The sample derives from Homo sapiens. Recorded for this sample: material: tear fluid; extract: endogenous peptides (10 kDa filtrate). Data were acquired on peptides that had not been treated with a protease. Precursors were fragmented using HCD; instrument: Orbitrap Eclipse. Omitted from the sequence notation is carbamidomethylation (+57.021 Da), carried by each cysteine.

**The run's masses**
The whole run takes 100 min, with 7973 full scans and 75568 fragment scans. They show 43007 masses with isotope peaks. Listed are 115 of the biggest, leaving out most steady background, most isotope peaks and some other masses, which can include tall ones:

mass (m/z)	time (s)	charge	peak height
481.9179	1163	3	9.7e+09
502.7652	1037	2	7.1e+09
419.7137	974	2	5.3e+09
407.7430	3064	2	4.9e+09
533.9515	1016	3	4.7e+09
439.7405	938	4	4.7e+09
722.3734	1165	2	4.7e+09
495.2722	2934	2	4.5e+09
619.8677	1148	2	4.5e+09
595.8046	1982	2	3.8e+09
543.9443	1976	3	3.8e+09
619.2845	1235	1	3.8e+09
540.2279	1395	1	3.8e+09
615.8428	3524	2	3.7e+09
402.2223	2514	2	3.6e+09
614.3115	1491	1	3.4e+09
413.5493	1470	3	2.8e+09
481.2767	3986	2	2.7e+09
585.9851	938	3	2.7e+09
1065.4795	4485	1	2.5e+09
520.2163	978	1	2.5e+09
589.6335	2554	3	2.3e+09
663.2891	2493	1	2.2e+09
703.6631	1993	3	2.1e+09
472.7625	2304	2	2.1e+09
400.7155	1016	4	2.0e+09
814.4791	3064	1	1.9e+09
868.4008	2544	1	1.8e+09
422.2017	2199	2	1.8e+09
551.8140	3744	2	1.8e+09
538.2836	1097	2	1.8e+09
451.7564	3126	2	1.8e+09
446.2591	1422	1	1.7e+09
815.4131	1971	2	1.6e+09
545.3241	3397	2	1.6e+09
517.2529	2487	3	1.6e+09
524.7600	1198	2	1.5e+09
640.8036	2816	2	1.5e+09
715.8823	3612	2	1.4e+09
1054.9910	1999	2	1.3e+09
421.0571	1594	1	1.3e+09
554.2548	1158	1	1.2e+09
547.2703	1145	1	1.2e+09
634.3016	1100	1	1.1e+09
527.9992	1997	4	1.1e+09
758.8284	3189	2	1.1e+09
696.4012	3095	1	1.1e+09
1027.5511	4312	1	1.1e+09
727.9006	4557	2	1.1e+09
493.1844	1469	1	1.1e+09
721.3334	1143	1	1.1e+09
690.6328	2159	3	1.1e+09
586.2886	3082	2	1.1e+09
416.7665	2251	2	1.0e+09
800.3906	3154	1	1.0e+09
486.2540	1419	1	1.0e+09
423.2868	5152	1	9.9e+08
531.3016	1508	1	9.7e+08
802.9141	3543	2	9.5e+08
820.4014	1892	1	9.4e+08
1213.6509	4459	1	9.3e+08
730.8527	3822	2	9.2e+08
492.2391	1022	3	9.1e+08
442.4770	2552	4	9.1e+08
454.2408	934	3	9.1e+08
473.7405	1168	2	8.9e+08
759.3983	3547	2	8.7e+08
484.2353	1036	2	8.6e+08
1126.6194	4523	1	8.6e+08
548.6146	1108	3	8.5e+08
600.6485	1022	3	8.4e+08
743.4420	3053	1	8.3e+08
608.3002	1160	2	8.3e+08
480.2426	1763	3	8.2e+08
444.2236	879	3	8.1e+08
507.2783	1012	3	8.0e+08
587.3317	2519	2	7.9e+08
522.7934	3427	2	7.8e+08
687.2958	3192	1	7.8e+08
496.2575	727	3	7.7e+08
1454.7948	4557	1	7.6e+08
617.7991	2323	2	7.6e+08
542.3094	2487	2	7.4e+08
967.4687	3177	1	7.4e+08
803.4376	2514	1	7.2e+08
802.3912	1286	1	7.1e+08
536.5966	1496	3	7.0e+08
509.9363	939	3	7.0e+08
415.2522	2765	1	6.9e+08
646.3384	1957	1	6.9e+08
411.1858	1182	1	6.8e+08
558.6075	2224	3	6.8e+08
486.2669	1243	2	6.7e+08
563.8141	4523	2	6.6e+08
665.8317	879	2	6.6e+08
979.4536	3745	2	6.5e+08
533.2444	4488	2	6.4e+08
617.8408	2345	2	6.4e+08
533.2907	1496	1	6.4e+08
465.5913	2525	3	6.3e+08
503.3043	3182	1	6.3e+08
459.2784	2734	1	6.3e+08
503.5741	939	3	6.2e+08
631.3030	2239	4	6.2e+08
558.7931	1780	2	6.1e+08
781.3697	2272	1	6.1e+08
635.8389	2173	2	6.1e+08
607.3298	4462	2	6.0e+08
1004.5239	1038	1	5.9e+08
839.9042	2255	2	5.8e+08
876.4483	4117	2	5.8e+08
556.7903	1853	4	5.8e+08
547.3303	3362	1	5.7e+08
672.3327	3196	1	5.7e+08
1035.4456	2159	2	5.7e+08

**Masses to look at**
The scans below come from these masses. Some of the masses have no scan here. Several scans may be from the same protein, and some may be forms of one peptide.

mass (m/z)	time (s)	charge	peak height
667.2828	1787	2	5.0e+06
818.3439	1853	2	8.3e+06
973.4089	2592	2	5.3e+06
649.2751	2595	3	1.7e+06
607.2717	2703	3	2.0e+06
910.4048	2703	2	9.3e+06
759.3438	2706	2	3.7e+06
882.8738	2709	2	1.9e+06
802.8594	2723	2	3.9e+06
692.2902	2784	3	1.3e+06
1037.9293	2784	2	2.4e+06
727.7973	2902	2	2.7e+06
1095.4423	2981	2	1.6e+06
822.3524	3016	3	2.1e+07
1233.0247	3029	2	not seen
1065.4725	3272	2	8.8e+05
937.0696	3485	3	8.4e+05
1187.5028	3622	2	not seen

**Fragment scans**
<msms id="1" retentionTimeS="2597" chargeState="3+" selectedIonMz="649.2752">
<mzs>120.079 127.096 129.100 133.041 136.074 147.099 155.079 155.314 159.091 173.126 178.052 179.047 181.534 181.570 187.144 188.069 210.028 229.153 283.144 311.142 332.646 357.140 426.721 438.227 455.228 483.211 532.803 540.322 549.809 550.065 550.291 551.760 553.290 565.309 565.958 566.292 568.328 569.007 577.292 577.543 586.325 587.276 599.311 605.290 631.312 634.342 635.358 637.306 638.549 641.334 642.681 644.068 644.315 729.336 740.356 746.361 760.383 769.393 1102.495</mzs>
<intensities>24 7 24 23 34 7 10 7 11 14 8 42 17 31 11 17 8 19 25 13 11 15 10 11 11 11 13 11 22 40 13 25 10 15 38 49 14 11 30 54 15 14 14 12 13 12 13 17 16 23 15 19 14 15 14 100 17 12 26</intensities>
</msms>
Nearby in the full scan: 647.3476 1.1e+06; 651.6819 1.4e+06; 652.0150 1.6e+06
Assignments: y1 +C = 179.047 | y6 = 746.361 | y10 = 1102.495 | y10^2 = 551.760 | y11^2 +A = 587.276 | b2 +YF = 311.142 | y5-18 = 631.312 | y6-17 = 729.336 | a2 = 283.144 | int(PGSD) = 357.140 | F immonium = 120.079 | Y immonium = 136.074
Peptide call: YFSQSCAPGSDPRSNLC - highly likely, 90%
From: Lactotransferrin (LTF, P02788)

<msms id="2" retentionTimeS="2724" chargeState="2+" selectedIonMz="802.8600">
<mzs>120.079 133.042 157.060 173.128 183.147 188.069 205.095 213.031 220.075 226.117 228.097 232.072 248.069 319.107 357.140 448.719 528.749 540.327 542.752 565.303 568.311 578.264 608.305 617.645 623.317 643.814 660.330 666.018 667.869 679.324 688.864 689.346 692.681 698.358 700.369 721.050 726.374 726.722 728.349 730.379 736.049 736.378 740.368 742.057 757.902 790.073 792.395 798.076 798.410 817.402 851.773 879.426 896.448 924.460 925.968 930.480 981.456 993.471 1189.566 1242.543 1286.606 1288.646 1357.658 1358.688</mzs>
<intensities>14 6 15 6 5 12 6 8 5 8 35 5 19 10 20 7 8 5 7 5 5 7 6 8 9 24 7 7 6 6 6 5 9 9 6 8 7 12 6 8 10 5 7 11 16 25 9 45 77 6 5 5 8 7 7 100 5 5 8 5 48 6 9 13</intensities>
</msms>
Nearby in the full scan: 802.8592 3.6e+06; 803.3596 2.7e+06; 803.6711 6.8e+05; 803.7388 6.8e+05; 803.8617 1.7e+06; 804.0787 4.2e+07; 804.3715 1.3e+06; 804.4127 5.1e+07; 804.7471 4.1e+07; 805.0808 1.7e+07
Assignments: y8 = 930.480 | y11 +GSD = 1189.566 | y12 +P = 1286.606 | y12^2 = 643.814 | y13 +A = 1357.658 | y13^2 = 679.324 | b2 +SC = 248.069 | b3 +A = 319.107 | b12 = 1242.543 | a2 = 220.075 | int(APG) = 226.117 | int(PGSD) = 357.140 | int(PRSNLC) = 728.349 | C(cam) immonium = 133.042
Peptide call: SCAPGSDPRSNLCAL - highly likely, 90%
From: Lactotransferrin (LTF, P02788)

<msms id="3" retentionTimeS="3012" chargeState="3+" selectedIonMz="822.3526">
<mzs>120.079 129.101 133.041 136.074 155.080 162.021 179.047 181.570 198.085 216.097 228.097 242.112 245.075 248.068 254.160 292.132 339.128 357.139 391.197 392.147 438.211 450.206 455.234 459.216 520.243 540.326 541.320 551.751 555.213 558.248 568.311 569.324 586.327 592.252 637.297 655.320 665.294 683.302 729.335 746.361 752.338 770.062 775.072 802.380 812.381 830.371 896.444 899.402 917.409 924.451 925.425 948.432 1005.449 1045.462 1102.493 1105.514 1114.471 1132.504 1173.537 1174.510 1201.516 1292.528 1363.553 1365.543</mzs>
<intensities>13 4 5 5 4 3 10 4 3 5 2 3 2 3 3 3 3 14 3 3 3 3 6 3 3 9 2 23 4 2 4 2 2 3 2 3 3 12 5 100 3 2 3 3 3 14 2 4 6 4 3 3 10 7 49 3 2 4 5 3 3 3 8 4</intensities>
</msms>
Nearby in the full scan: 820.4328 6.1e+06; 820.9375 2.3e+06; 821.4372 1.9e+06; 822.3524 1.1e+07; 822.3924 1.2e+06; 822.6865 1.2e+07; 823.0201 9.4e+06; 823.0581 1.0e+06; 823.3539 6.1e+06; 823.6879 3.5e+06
Compared with scan 1, the neutral mass is about 519.23 Da heavier. The peaks in common include that scan's y1, y6, y10 and y10^2. Shifted by that mass: that scan's b2 to 830.371 (b6 here).
Assignments: y1 +C = 179.047 | y2 +L = 292.132 | y6 = 746.361 | y8 +SD = 948.432 | y9 +G = 1005.449 | y10 +P = 1102.493 | y10^2 = 551.751 | y11 +A = 1173.537 | b3 +KFD = 391.197 | b4 +E = 520.243 | b5 +Y = 683.302 | b6 +F = 830.371 | b7 +S = 917.409 | b8 +Q = 1045.462 | b9 +S = 1132.504 | b10 +C = 1292.528 | b11 +A = 1363.553 | y6-17 = 729.335 | b5-18 = 665.294 | b7-18 = 899.402 | b7-18^2 = 450.206 | b9-18 = 1114.471 | a6 = 802.380 | int(PG) = 155.080 | int(SQ-18) = 198.085 | int(SQ) = 216.097 | int(PGS) = 242.112 | int(DE) = 245.075 | int(SC) = 248.068 | int(PR) = 254.160 | int(PGSD) = 357.139 | int(FDE) = 392.147 | int(PRSN) = 455.234 | int(FDEY) = 555.213 | F immonium = 120.079 | C(cam) immonium = 133.041 | Y immonium = 136.074
Peptide call: KFDEYFSQSCAPGSDPRSNLC - almost certain, 99%
From: Lactotransferrin (LTF, P02788)

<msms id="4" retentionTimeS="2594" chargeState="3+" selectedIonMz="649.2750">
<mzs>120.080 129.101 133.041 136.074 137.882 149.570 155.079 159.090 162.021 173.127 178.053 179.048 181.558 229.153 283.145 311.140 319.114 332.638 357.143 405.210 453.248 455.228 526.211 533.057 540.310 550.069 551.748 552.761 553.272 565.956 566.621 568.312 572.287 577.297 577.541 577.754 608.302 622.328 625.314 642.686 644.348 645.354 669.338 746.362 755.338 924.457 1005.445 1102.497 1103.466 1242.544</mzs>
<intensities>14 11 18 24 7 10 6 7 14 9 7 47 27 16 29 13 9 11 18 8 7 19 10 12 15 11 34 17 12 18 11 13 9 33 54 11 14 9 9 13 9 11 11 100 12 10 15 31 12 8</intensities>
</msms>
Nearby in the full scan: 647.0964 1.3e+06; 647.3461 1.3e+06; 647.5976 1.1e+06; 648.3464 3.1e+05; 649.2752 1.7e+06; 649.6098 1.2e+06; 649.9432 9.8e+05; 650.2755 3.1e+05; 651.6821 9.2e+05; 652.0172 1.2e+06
Same precursor as scan 1 and at about the same time. Shared peaks include scan 1's b2, y1, y6, y10 and y10^2.
Assignments: y1 +C = 179.048 | y6 = 746.362 | y9 +GSD = 1005.445 | y10 +P = 1102.497 | y10^2 = 551.748 | b2 +YF = 311.140 | a2 = 283.145 | int(PGSD) = 357.143 | F immonium = 120.080 | Y immonium = 136.074
Peptide call: YFSQSCAPGSDPRSNLC - highly likely, 90%
From: Lactotransferrin (LTF, P02788)

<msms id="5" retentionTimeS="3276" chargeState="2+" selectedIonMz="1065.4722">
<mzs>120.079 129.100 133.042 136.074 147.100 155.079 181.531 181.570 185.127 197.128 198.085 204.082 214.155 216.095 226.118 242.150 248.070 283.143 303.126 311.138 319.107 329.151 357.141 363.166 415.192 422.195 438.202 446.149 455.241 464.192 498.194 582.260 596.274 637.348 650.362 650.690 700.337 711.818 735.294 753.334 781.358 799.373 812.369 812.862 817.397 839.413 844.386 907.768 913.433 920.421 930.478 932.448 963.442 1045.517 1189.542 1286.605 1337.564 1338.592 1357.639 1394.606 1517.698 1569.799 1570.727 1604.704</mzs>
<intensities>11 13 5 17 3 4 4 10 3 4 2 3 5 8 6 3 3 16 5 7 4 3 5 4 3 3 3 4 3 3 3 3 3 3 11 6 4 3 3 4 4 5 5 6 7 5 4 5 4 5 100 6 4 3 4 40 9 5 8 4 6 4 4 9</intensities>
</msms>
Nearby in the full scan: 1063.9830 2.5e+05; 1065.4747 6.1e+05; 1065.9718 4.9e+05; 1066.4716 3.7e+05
Against scan 1, the neutral mass is about 184.13 Da heavier. Recurring here: scan 1's b2. Shifted by that mass: scan 1's y1 to 363.166 (y3 here), y6 to 930.478 (y8 here), y10 to 1286.605 (y12 here).
Assignments: y3 +CAL = 363.166 | y8 = 930.478 | y9 +D = 1045.517 | y11 +GS = 1189.542 | y12 +P = 1286.605 | y13 +A = 1357.639 | y14 +C = 1517.698 | y15 +S = 1604.704 | b2 +YF = 311.138 | y2-18 = 185.127 | y8-17 = 913.433 | a2 = 283.143 | int(PG) = 155.079 | int(SQ-18) = 198.085 | int(SQ) = 216.095 | int(APG) = 226.118 | int(SC) = 248.070 | int(SQS) = 303.126 | int(SCA) = 319.107 | int(PGSD) = 357.141 | F immonium = 120.079 | C(cam) immonium = 133.042 | Y immonium = 136.074
Peptide call: YFSQSCAPGSDPRSNLCAL - almost certain, 99%
From: Lactotransferrin (LTF, P02788)

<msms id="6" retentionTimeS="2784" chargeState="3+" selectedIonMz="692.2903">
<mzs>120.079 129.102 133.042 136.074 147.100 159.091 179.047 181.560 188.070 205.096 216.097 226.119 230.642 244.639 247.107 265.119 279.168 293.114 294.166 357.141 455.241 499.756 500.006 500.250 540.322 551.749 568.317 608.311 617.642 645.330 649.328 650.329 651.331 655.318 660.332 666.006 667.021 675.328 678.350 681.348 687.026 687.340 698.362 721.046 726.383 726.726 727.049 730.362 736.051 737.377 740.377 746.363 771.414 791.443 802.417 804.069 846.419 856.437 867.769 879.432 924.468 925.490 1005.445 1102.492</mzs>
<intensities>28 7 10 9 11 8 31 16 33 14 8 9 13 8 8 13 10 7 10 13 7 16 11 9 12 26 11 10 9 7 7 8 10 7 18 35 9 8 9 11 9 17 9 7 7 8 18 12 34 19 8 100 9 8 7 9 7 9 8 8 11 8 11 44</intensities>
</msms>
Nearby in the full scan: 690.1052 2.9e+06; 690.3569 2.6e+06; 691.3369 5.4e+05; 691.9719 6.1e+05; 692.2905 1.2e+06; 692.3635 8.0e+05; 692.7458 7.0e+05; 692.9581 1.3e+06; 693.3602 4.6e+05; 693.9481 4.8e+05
Compared with scan 1, this peptide measures about 129.05 Da heavier. Shared peaks include that scan's y1, y6, y10 and y10^2.
Assignments: y1 +C = 179.047 | y6 = 746.363 | y9 +GSD = 1005.445 | y10 +P = 1102.492 | y10^2 = 551.749 | b2 +EY = 293.114 | a2 = 265.119 | int(APG) = 226.119 | int(PGSD) = 357.141 | int(PRSNL) = 568.317 | F immonium = 120.079 | C(cam) immonium = 133.042 | Y immonium = 136.074
Peptide call: EYFSQSCAPGSDPRSNLC - highly likely, 90%
From: Lactotransferrin (LTF, P02788)

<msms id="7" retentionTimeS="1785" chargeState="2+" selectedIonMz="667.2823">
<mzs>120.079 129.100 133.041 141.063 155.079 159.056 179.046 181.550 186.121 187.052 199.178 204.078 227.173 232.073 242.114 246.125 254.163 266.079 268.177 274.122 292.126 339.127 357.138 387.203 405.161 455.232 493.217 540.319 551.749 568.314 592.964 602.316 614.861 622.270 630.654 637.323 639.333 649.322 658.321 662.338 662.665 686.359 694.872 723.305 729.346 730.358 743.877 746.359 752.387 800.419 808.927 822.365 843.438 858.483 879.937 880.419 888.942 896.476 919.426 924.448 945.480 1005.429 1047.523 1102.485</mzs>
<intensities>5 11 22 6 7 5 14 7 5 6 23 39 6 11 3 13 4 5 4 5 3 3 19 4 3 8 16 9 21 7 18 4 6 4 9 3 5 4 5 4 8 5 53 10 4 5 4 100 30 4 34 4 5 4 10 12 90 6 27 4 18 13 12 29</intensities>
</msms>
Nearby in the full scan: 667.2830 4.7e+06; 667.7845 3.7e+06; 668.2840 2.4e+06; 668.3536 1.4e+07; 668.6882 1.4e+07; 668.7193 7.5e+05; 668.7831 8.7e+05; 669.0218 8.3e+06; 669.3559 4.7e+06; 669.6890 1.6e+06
Compared with scan 4, this peptide measures about 612.25 Da lighter. The peaks in common include scan 4's y1, y6, y9, y10 and y10^2.
Assignments: y1 +C = 179.046 | y2 +L = 292.126 | y4 +SN = 493.217 | y6 +PR = 746.359 | y9 +GSD = 1005.429 | y10 +P = 1102.485 | y10^2 = 551.749 | b2 +CA = 232.073 | y2-18 = 274.122 | y6-17 = 729.346 | a1 = 133.041 | a2 = 204.078 | int(PGS) = 242.114 | int(PGSD) = 357.138 | int(PRSN) = 455.232 | int(PRSNL) = 568.314
Peptide call: CAPGSDPRSNLC - highly likely, 90%
From: Lactotransferrin (LTF, P02788)

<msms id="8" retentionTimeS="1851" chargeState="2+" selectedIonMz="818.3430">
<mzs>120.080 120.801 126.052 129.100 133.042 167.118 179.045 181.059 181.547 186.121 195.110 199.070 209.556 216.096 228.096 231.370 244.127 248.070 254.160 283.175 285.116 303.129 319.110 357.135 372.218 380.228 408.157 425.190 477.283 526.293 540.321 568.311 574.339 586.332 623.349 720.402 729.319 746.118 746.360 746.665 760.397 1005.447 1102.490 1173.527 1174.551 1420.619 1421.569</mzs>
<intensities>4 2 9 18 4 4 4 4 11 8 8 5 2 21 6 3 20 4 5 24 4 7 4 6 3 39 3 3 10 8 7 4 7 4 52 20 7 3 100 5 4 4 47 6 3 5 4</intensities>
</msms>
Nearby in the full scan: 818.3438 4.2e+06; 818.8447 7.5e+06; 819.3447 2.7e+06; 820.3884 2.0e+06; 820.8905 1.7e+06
Compared with scan 7, this peptide measures about 302.12 Da heavier. Shared peaks include that scan's y1, y6, y9 and y10.
Assignments: y1 +C = 179.045 | y6 = 746.360 | y9 +GSD = 1005.447 | y10 +P = 1102.490 | y11 +A = 1173.527 | y13 +SC = 1420.619 | b2 +SQ = 216.096 | b3 +S = 303.129 | b14^2 = 729.319 | b2-17 = 199.070 | b3-18 = 285.116 | C(cam) immonium = 133.042
Peptide call: SQSCAPGSDPRSNLC - almost certain, 99%
From: Lactotransferrin (LTF, P02788)

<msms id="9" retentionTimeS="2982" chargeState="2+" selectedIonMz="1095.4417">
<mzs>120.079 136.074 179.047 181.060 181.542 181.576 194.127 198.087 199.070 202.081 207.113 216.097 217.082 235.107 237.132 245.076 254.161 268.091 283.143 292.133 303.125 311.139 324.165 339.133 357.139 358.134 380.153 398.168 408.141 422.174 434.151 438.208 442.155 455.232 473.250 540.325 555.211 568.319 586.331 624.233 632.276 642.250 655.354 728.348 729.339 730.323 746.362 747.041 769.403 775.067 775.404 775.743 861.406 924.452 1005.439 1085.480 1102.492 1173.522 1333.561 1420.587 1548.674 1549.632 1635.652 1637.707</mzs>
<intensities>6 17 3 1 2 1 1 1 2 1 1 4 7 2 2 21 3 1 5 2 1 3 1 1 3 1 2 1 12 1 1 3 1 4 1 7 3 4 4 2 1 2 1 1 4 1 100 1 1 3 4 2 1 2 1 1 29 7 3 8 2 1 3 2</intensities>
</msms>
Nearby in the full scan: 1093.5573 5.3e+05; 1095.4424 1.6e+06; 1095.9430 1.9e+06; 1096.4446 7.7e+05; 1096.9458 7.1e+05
Relative to scan 6, the neutral mass is about 115.02 Da heavier. The peaks in common include that scan's y1, y6, y9 and y10. Shifted by that mass: that scan's b2 to 408.141 (b3 here).
Assignments: y1 +C = 179.047 | y2 +L = 292.133 | y6 = 746.362 | y9 +GSD = 1005.439 | y10 +P = 1102.492 | y11 +A = 1173.522 | y12 +C = 1333.561 | y13 +S = 1420.587 | y14 +Q = 1548.674 | b2 +DE = 245.076 | b3 +Y = 408.141 | b4 +F = 555.211 | b5 +S = 642.250 | y5-17 = 632.276 | y6-18 = 728.348 | y6-17 = 729.339 | y10-17 = 1085.480 | b5-18 = 624.233 | a2 = 217.082 | int(SQ-18) = 198.087 | int(SN) = 202.081 | int(FS-28) = 207.113 | int(SQ) = 216.097 | int(FS) = 235.107 | int(PR) = 254.161 | int(YF-28) = 283.143 | int(YF) = 311.139 | int(PGSD) = 357.139 | int(YFS) = 398.168 | int(PRSN) = 455.232 | int(PRSNL) = 568.319 | F immonium = 120.079 | Y immonium = 136.074
Peptide call: DEYFSQSCAPGSDPRSNLC - almost certain, 99%
From: Lactotransferrin (LTF, P02788)

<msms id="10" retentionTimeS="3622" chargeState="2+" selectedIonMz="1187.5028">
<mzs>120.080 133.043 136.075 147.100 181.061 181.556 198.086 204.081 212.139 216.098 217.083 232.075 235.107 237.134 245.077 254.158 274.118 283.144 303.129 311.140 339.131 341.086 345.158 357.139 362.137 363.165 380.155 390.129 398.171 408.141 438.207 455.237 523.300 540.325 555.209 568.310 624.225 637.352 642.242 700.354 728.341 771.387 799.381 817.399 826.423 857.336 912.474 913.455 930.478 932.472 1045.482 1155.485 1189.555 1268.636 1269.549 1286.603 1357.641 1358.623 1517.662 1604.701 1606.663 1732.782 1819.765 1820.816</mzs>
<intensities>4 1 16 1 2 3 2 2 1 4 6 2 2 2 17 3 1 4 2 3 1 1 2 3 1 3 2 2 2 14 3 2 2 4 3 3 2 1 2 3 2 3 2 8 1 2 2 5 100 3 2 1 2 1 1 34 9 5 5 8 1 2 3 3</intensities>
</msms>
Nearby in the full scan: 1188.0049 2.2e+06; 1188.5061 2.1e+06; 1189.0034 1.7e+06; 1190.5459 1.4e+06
Relative to scan 9, the neutral mass is about 184.12 Da heavier. Shared peaks include scan 9's b2, b3, b4 and b5. Shifted by that mass: scan 9's y1 to 363.165 (y3 here), y6 to 930.478 (y8 here), y9 to 1189.555 (y11 here), y10 to 1286.603 (y12 here), y11 to 1357.641 (y13 here).
Assignments: y3 +CAL = 363.165 | y8 = 930.478 | y11 +GSD = 1189.555 | y12 +P = 1286.603 | y13 +A = 1357.641 | y14 +C = 1517.662 | y15 +S = 1604.701 | y16 +Q = 1732.782 | b2 +DE = 245.077 | b3 +Y = 408.141 | b4 +F = 555.209 | b5 +S = 642.242 | b7 +QS = 857.336 | y3-18 = 345.158 | y8-18 = 912.474 | y8-17 = 913.455 | b3-18 = 390.129 | b5-18 = 624.225 | a2 = 217.083 | int(SQ-18) = 198.086 | int(CA-28) = 204.081 | int(SQ) = 216.098 | int(CA) = 232.075 | int(FS) = 235.107 | int(PR) = 254.158 | int(YF-28) = 283.144 | int(SQS) = 303.129 | int(YF) = 311.140 | int(PGSD) = 357.139 | int(YFS) = 398.171 | int(PRSN) = 455.237 | F immonium = 120.080 | C(cam) immonium = 133.043 | Y immonium = 136.075
Peptide call: DEYFSQSCAPGSDPRSNLCAL - almost certain, 99%
From: Lactotransferrin (LTF, P02788)

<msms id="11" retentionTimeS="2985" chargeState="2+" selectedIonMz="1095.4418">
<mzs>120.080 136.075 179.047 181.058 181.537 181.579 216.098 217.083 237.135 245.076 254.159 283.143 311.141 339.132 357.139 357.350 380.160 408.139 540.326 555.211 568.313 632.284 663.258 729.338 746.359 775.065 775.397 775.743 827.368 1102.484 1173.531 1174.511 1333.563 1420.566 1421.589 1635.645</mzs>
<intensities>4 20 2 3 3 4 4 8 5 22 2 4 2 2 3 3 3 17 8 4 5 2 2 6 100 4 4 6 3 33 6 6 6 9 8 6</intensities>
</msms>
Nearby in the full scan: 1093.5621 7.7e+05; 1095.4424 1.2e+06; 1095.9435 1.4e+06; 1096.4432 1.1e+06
The same precursor as scan 9 and at about the same time. The peaks in common include that scan's b2, b3, b4, y1, y6, y10, y11 and y12.
Assignments: y1 +C = 179.047 | y6 = 746.359 | y10 = 1102.484 | y11 +A = 1173.531 | y12 +C = 1333.563 | b2 +DE = 245.076 | b3 +Y = 408.139 | b4 +F = 555.211 | y5-17 = 632.284 | y6-17 = 729.338 | a2 = 217.083 | int(SQ) = 216.098 | int(PR) = 254.159 | int(PGSD) = 357.139 | F immonium = 120.080 | Y immonium = 136.075
Peptide call: DEYFSQSCAPGSDPRSNLC - highly likely, 90%
From: Lactotransferrin (LTF, P02788)

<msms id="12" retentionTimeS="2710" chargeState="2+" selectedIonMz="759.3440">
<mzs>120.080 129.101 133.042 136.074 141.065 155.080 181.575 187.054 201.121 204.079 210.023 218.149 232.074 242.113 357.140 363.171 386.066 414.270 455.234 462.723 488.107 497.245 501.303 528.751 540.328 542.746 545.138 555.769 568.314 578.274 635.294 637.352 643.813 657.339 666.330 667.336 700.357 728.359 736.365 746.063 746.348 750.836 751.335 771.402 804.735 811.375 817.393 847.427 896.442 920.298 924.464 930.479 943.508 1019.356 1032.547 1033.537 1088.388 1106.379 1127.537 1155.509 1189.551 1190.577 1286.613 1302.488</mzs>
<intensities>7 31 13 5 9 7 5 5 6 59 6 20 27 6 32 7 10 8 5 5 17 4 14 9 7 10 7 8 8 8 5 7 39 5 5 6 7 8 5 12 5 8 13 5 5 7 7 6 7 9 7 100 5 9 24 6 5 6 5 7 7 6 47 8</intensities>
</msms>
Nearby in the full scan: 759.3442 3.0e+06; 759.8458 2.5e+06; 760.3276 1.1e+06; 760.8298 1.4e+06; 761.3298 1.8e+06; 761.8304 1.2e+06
Compared with scan 2, the neutral mass is about 87.03 Da lighter. Recurring here: scan 2's y8, y11, y12 and y12^2. Moved by the same mass: that scan's b3 to 232.074 (b2 here), b12 to 1155.509 (b11 here).
Assignments: y3 +CAL = 363.171 | y8 = 930.479 | y11 +GSD = 1189.551 | y12 +P = 1286.613 | y12^2 = 643.813 | b2 +CA = 232.074 | b11 = 1155.509 | b11^2 = 578.274 | y12-17^2 = 635.294 | a1 = 133.042 | a2 = 204.079 | parent-17^2 = 750.836 | int(PG) = 155.080 | int(PGS) = 242.113 | int(PGSD) = 357.140 | int(PRSN) = 455.234 | parent-17^2 M+1 = 751.335
Peptide call: CAPGSDPRSNLCAL - highly likely, 90%
From: Lactotransferrin (LTF, P02788)

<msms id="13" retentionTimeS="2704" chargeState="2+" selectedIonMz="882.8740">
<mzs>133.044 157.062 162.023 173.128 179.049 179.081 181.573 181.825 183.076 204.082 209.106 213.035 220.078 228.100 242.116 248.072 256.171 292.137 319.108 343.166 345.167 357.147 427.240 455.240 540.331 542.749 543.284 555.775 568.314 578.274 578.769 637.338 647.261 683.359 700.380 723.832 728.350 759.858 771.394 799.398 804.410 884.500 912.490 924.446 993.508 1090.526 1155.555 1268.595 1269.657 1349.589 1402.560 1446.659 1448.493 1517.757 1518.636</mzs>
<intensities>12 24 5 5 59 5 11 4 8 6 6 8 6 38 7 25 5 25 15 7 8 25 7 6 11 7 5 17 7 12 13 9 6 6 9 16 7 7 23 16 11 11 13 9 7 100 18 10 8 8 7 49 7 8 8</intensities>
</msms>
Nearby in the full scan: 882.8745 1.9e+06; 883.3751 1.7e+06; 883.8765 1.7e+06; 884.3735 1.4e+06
Compared with scan 2, the neutral mass is about 160.03 Da heavier. The peaks in common include scan 2's b2 and b3. Shifted by that mass, divided by the ion's charge: scan 2's b12 to 1402.560 (b13 here), y8 to 1090.526 (y9 here), y11 to 1349.589 (y12 here), y12 to 1446.659 (y13 here), y12^2 to 723.832 (y13^2 here).
Assignments: y1 +C = 179.049 | y2 +L = 292.137 | y9 = 1090.526 | y12 +GSD = 1349.589 | y13 +P = 1446.659 | y13^2 = 723.832 | b2 +SC = 248.072 | b3 +A = 319.108 | b13 = 1402.560 | a2 = 220.078 | int(PGS) = 242.116 | int(PRSN) = 455.240 | C(cam) immonium = 133.044
Peptide call: SCAPGSDPRSNLCALC - highly likely, 90%
From: Lactotransferrin (LTF, P02788)

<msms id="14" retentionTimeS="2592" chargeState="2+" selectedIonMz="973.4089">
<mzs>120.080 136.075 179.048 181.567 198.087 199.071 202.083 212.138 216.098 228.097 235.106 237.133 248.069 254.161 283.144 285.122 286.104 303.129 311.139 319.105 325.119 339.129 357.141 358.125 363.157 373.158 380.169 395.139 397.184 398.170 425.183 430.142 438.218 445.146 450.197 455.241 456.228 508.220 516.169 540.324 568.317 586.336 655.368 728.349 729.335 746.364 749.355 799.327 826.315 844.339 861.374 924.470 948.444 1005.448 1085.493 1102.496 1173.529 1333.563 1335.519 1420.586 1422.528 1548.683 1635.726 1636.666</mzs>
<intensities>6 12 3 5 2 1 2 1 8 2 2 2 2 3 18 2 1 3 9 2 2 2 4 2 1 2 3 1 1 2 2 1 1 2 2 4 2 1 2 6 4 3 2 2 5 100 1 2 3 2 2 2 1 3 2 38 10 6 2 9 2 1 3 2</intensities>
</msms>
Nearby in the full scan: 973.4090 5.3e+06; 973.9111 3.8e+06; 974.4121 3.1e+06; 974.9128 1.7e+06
Same neutral mass as scan 4, at another charge and at about the same time. The peaks in common include that scan's b2, y1, y6, y9 and y10.
Assignments: y1 +C = 179.048 | y6 = 746.364 | y7 +D = 861.374 | y9 +GS = 1005.448 | y10 +P = 1102.496 | y11 +A = 1173.529 | y12 +C = 1333.563 | y13 +S = 1420.586 | y14 +Q = 1548.683 | b2 +YF = 311.139 | b3 +S = 398.170 | b7 = 844.339 | y6-18 = 728.349 | y6-17 = 729.335 | b4-18 = 508.220 | b7-18 = 826.315 | b15-18 = 1636.666 | a2 = 283.144 | int(SQ-18) = 198.087 | int(SN) = 202.083 | int(SQ) = 216.098 | int(FS) = 235.106 | int(SC) = 248.069 | int(PR) = 254.161 | int(SQS-18) = 285.122 | int(SQS) = 303.129 | int(SCA) = 319.105 | int(PGSD) = 357.141 | int(FSQS) = 450.197 | int(PRSNL) = 568.317 | F immonium = 120.080 | Y immonium = 136.075
Peptide call: YFSQSCAPGSDPRSNLC - almost certain, 99%
From: Lactotransferrin (LTF, P02788)

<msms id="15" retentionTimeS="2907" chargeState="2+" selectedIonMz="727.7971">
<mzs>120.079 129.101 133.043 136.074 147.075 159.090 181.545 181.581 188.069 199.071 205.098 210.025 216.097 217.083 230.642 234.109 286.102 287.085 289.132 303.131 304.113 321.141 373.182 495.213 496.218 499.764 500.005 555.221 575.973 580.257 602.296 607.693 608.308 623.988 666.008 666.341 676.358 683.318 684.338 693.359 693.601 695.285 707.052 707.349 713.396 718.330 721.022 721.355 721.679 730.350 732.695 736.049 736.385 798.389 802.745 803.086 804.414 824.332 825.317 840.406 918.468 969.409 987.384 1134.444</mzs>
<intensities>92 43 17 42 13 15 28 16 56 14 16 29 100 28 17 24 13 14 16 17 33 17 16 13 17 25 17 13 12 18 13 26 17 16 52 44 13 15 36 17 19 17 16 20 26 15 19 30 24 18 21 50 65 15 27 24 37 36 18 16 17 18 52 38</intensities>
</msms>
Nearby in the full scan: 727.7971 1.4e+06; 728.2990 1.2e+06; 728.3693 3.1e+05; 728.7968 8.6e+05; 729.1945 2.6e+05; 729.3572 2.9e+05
Assignments: y2 +QS = 234.109 | y3 +S = 321.141 | b5 = 580.257 | b6 +D = 695.285 | b7 +E = 824.332 | b8 +Y = 987.384 | b9 +F = 1134.444 | y2-18 = 216.097 | y2-17 = 217.083 | y3-18 = 303.131 | y3-17 = 304.113 | b3-18 = 287.085 | F immonium = 120.079 | C(cam) immonium = 133.043 | Y immonium = 136.074
Peptide call: GSCKFDEYFSQS - almost certain, 99%
From: Lactotransferrin (LTF, P02788)

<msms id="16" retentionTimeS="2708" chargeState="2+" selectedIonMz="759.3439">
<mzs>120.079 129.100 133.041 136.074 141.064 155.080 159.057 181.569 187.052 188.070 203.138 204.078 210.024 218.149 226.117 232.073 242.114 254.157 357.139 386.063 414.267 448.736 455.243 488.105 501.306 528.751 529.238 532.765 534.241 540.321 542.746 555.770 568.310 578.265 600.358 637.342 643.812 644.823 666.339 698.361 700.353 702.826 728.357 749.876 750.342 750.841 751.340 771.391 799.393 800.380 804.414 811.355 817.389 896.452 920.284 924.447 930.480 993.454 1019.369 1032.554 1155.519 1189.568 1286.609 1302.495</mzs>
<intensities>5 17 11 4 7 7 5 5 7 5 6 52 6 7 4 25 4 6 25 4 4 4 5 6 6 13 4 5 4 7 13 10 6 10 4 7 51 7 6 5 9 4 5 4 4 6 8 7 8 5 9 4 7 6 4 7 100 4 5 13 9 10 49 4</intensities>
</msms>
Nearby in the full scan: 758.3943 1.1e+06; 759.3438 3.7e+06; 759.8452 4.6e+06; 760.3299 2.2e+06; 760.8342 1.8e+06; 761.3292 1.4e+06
Same precursor as scan 12 and at about the same time. The peaks in common include that scan's b2, b11, b11^2, y8, y11, y12 and y12^2.
Assignments: y2 +AL = 203.138 | y8 = 930.480 | y11 +GSD = 1189.568 | y12 +P = 1286.609 | y12^2 = 643.812 | b2 +CA = 232.073 | b11 = 1155.519 | b11^2 = 578.265 | a1 = 133.041 | a2 = 204.078 | parent-18^2 = 750.342 | parent-17^2 = 750.841 | int(PG) = 155.080 | int(APG) = 226.117 | int(PGS) = 242.114 | int(PGSD) = 357.139 | parent-17^2 M+1 = 751.340
Peptide call: CAPGSDPRSNLCAL - highly likely, 90%
From: Lactotransferrin (LTF, P02788)

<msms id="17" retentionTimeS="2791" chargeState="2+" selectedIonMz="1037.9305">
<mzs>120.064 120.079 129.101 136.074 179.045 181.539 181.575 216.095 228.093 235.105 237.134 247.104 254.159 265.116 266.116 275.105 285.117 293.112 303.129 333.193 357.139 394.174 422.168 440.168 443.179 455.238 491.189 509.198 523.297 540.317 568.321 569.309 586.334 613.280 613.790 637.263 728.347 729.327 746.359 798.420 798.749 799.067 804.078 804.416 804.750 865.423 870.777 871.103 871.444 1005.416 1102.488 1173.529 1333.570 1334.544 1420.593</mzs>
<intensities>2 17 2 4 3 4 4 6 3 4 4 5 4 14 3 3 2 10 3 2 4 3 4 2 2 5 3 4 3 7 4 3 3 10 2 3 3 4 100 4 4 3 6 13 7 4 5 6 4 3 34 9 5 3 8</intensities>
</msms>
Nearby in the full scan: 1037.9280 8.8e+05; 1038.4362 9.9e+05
Same neutral mass as scan 6, in a different charge state and at about the same time. Recurring here: that scan's b2, y1, y6 and y10.
Assignments: y1 +C = 179.045 | y6 = 746.359 | y10 = 1102.488 | y11 +A = 1173.529 | y12 +C = 1333.570 | y13 +S = 1420.593 | b2 +EY = 293.112 | y6-18 = 728.347 | y6-17 = 729.327 | b2-18 = 275.105 | b3-18 = 422.168 | b4-18 = 509.198 | b5-18 = 637.263 | a2 = 265.116 | int(SQ) = 216.095 | int(FS) = 235.105 | int(PR) = 254.159 | int(SQS-18) = 285.117 | int(SQS) = 303.129 | int(PGSD) = 357.139 | int(PRSN) = 455.238 | int(PRSNL) = 568.321 | F immonium = 120.079 | Y immonium = 136.074
Peptide call: EYFSQSCAPGSDPRSNLC - highly likely, 90%
From: Lactotransferrin (LTF, P02788)

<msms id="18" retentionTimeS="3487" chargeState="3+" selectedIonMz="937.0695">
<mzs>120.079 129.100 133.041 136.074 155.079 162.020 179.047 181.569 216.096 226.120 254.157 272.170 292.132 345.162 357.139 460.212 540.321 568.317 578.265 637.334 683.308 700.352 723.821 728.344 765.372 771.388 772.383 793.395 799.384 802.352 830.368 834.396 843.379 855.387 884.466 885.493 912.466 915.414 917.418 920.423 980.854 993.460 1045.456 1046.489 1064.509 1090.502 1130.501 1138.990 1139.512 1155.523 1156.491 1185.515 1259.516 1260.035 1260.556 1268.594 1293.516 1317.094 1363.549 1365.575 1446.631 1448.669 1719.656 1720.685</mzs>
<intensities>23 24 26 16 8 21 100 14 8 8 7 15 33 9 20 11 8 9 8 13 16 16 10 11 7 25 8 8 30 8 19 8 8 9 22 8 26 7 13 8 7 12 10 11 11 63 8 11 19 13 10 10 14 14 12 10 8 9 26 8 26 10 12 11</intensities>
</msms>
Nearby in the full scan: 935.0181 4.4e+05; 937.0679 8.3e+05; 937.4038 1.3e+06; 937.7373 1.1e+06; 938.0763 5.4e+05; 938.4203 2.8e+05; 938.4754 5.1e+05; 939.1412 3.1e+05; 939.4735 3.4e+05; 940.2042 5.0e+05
Compared with scan 3, the neutral mass is about 344.15 Da heavier. Recurring here: scan 3's b5, b6, b7, b8, b11, y1 and y2. Shifted by that mass, divided by the ion's charge: that scan's y6 to 1090.502 (y9 here), y10 to 1446.631 (y13 here), y10^2 to 723.821 (y13^2 here).
Assignments: y1 +C = 179.047 | y2 +L = 292.132 | y8 = 993.460 | y9 +P = 1090.502 | y13 = 1446.631 | y13^2 = 723.821 | b5 = 683.308 | b6 +F = 830.368 | b7 +S = 917.418 | b8 +Q = 1045.456 | b11 +SCA = 1363.549 | b15 = 1719.656 | b22^2 = 1259.516 | int(APG) = 226.120 | int(PGSD) = 357.139 | int(PRSNL) = 568.317 | int(PRSNLC) = 728.344 | F immonium = 120.079 | C(cam) immonium = 133.041 | Y immonium = 136.074
Peptide call: KFDEYFSQSCAPGSDPRSNLCALC - highly likely, 90%
From: Lactotransferrin (LTF, P02788)

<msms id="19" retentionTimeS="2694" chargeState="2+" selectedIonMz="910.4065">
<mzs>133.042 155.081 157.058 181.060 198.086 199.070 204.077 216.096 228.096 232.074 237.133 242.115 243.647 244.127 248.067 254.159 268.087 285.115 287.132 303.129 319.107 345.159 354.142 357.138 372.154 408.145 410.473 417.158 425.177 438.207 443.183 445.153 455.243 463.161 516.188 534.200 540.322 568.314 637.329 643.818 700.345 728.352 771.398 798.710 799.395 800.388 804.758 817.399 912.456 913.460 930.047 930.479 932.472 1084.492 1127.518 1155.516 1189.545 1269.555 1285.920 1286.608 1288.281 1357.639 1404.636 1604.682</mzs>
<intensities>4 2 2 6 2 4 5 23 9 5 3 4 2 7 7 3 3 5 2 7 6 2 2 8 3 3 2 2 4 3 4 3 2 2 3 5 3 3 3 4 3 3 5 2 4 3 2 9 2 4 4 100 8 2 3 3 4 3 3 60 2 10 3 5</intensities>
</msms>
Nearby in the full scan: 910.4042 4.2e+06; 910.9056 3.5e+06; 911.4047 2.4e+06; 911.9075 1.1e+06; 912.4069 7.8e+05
Relative to scan 8, this peptide measures about 184.13 Da heavier. Recurring here: scan 8's b2 and b3. Shifted by that mass: scan 8's y6 to 930.479 (y8 here), y10 to 1286.608 (y12 here), y11 to 1357.639 (y13 here).
Assignments: y8 = 930.479 | y11 +GSD = 1189.545 | y12 +P = 1286.608 | y12^2 = 643.818 | y13 +A = 1357.639 | b2 +SQ = 216.096 | b3 +S = 303.129 | b4 +C = 463.161 | b5 +A = 534.200 | y3-18 = 345.159 | y8-18 = 912.456 | y8-17 = 913.460 | b2-18 = 198.086 | b2-17 = 199.070 | b3-18 = 285.115 | b4-18 = 445.153 | b5-18 = 516.188 | int(PG) = 155.081 | int(CA-28) = 204.077 | int(CA) = 232.074 | int(PGS) = 242.115 | int(SC) = 248.067 | int(PR) = 254.159 | int(SCA) = 319.107 | int(PGSD) = 357.138 | int(PRSNL) = 568.314 | int(PRSNLC) = 728.352 | C(cam) immonium = 133.042
Peptide call: SQSCAPGSDPRSNLCAL - highly likely, 90%
From: Lactotransferrin (LTF, P02788)

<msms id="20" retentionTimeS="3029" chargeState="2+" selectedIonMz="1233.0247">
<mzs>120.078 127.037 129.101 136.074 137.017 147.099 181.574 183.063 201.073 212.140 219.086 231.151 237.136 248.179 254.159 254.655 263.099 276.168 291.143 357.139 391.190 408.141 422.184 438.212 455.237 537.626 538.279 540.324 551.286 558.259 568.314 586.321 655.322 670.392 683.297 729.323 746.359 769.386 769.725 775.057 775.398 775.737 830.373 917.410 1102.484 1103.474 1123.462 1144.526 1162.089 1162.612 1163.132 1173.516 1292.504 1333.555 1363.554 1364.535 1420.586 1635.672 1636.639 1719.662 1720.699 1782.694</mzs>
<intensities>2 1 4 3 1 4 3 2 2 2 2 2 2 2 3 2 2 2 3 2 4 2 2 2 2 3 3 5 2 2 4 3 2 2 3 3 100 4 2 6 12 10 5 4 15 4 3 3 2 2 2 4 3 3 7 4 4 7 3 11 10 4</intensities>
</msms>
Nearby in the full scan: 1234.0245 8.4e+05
Same neutral mass as scan 3, in a different charge state and at about the same time. The peaks in common include scan 3's b5, b6, b7, b10, b11, y6, y10 and y11.
Assignments: y6 = 746.359 | y10 = 1102.484 | y11 +A = 1173.516 | y12 +C = 1333.555 | y13 +S = 1420.586 | y15 +SQ = 1635.672 | b2 +KF = 276.168 | b3 +D = 391.190 | b5 +EY = 683.297 | b6 +F = 830.373 | b7 +S = 917.410 | b10 +QSC = 1292.504 | b11 +A = 1363.554 | b15 = 1719.662 | y6-17 = 729.323 | a2 = 248.179 | int(PR) = 254.159 | int(FD) = 263.099 | int(PGSD) = 357.139 | int(PRSNL) = 568.314 | F immonium = 120.078 | Y immonium = 136.074
Peptide call: KFDEYFSQSCAPGSDPRSNLC - almost certain, 99%
From: Lactotransferrin (LTF, P02788)

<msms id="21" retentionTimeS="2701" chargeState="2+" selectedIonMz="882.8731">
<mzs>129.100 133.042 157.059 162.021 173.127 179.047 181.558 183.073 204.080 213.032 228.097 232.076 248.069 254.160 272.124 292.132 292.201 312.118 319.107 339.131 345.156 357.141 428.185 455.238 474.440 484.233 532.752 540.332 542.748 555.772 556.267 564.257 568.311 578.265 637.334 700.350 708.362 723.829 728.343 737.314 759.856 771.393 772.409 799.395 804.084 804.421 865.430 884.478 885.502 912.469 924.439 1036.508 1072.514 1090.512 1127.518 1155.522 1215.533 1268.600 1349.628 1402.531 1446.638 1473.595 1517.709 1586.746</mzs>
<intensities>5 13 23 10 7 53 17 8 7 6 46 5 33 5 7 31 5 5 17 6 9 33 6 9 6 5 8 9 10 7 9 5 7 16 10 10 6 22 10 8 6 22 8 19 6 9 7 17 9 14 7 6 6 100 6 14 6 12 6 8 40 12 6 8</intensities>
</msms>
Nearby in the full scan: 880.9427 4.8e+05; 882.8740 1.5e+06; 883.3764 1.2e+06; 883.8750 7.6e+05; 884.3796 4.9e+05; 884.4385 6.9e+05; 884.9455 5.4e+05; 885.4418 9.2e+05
The same precursor as scan 13 and at about the same time. The peaks in common include scan 13's b2, b3, y1, y2, y9, y13 and y13^2.
Assignments: y1 +C = 179.047 | y2 +L = 292.132 | y9 = 1090.512 | y13 = 1446.638 | y13^2 = 723.829 | y14 +A = 1517.709 | b2 +SC = 248.069 | b3 +A = 319.107 | b14 = 1473.595 | b14^2 = 737.314 | y9-18 = 1072.514 | int(PGSD) = 357.141 | int(PRSN) = 455.238 | C(cam) immonium = 133.042
Peptide call: SCAPGSDPRSNLCALC - highly likely, 90%
From: Lactotransferrin (LTF, P02788)

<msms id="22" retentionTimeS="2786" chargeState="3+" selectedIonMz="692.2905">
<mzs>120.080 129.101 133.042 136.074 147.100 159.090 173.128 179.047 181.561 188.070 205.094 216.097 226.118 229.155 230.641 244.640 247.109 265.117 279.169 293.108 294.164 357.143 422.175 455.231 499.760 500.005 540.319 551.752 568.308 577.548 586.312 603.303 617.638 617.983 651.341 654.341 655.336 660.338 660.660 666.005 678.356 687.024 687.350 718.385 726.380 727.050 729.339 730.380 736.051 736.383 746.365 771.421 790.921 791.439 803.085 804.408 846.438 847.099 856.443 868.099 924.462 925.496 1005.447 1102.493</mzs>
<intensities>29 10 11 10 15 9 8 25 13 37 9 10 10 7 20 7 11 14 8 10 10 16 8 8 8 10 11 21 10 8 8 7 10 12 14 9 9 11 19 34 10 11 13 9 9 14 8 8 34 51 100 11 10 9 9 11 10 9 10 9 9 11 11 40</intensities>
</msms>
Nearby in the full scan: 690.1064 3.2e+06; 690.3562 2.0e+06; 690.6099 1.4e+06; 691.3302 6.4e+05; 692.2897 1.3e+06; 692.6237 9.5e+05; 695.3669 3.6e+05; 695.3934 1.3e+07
The same precursor as scan 6 and at about the same time. Shared peaks include scan 6's b2, y1, y6, y9, y10 and y10^2.
Assignments: y1 +C = 179.047 | y6 = 746.365 | y9 +GSD = 1005.447 | y10 +P = 1102.493 | y10^2 = 551.752 | b2 +EY = 293.108 | y6-17 = 729.339 | b3-18 = 422.175 | a2 = 265.117 | int(APG) = 226.118 | int(PGSD) = 357.143 | F immonium = 120.080 | C(cam) immonium = 133.042 | Y immonium = 136.074
Peptide call: EYFSQSCAPGSDPRSNLC - highly likely, 90%
From: Lactotransferrin (LTF, P02788)

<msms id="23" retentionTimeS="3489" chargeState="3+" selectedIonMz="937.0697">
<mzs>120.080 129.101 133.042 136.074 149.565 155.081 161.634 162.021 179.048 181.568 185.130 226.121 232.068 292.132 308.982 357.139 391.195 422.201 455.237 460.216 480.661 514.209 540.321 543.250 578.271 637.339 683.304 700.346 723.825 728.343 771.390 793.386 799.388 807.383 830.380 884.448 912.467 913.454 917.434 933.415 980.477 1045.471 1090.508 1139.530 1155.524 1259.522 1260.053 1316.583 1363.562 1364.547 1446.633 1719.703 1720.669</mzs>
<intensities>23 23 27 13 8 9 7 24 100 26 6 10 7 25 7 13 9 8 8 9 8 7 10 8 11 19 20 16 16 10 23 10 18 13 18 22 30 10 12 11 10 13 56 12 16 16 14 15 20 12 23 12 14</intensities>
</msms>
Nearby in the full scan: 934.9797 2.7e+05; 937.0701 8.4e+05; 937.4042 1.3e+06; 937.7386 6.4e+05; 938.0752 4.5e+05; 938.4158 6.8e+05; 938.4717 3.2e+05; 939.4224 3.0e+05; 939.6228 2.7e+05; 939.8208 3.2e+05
The same precursor as scan 18 and at about the same time. Shared peaks include that scan's b8, b11, b22^2, y1, y2, y9, y13 and y13^2.
Assignments: y1 +C = 179.048 | y2 +L = 292.132 | y9 = 1090.508 | y13 = 1446.633 | y13^2 = 723.825 | b3 +KFD = 391.195 | b5 +EY = 683.304 | b6 +F = 830.380 | b8 +SQ = 1045.471 | b11 +SCA = 1363.562 | b15 = 1719.703 | b22^2 = 1259.522 | int(PG) = 155.081 | int(AL) = 185.130 | int(PGSD) = 357.139 | int(PRSN) = 455.237 | F immonium = 120.080 | C(cam) immonium = 133.042 | Y immonium = 136.074
Peptide call: KFDEYFSQSCAPGSDPRSNLCALC - highly likely, 90%
From: Lactotransferrin (LTF, P02788)

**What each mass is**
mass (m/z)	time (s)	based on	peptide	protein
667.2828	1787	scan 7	CAPGSDPRSNLC	LTF
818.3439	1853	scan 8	SQSCAPGSDPRSNLC	LTF
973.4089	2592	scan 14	YFSQSCAPGSDPRSNLC	LTF
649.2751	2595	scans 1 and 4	YFSQSCAPGSDPRSNLC	LTF
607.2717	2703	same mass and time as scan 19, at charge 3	SQSCAPGSDPRSNLCAL	LTF
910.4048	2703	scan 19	SQSCAPGSDPRSNLCAL	LTF
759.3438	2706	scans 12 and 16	CAPGSDPRSNLCAL	LTF
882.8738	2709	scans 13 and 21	SCAPGSDPRSNLCALC	LTF
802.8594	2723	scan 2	SCAPGSDPRSNLCAL	LTF
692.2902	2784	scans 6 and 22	EYFSQSCAPGSDPRSNLC	LTF
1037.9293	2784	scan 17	EYFSQSCAPGSDPRSNLC	LTF
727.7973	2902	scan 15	GSCKFDEYFSQS	LTF
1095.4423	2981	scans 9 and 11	DEYFSQSCAPGSDPRSNLC	LTF
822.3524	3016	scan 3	KFDEYFSQSCAPGSDPRSNLC	LTF
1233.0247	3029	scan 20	KFDEYFSQSCAPGSDPRSNLC	LTF
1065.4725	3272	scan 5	YFSQSCAPGSDPRSNLCAL	LTF
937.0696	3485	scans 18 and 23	KFDEYFSQSCAPGSDPRSNLCALC	LTF
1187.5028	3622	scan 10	DEYFSQSCAPGSDPRSNLCAL	LTF

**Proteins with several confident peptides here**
- Scans 1, 2, 3, 4, 5, 6, 7, 8, 9, 10, 11, 12, 13, 14, 15, 16, 17, 18, 19, 20, 21, 22 and 23: 14 peptides of Lactotransferrin (LTF, P02788). These scans cover residues 500-526 of its 710 residues.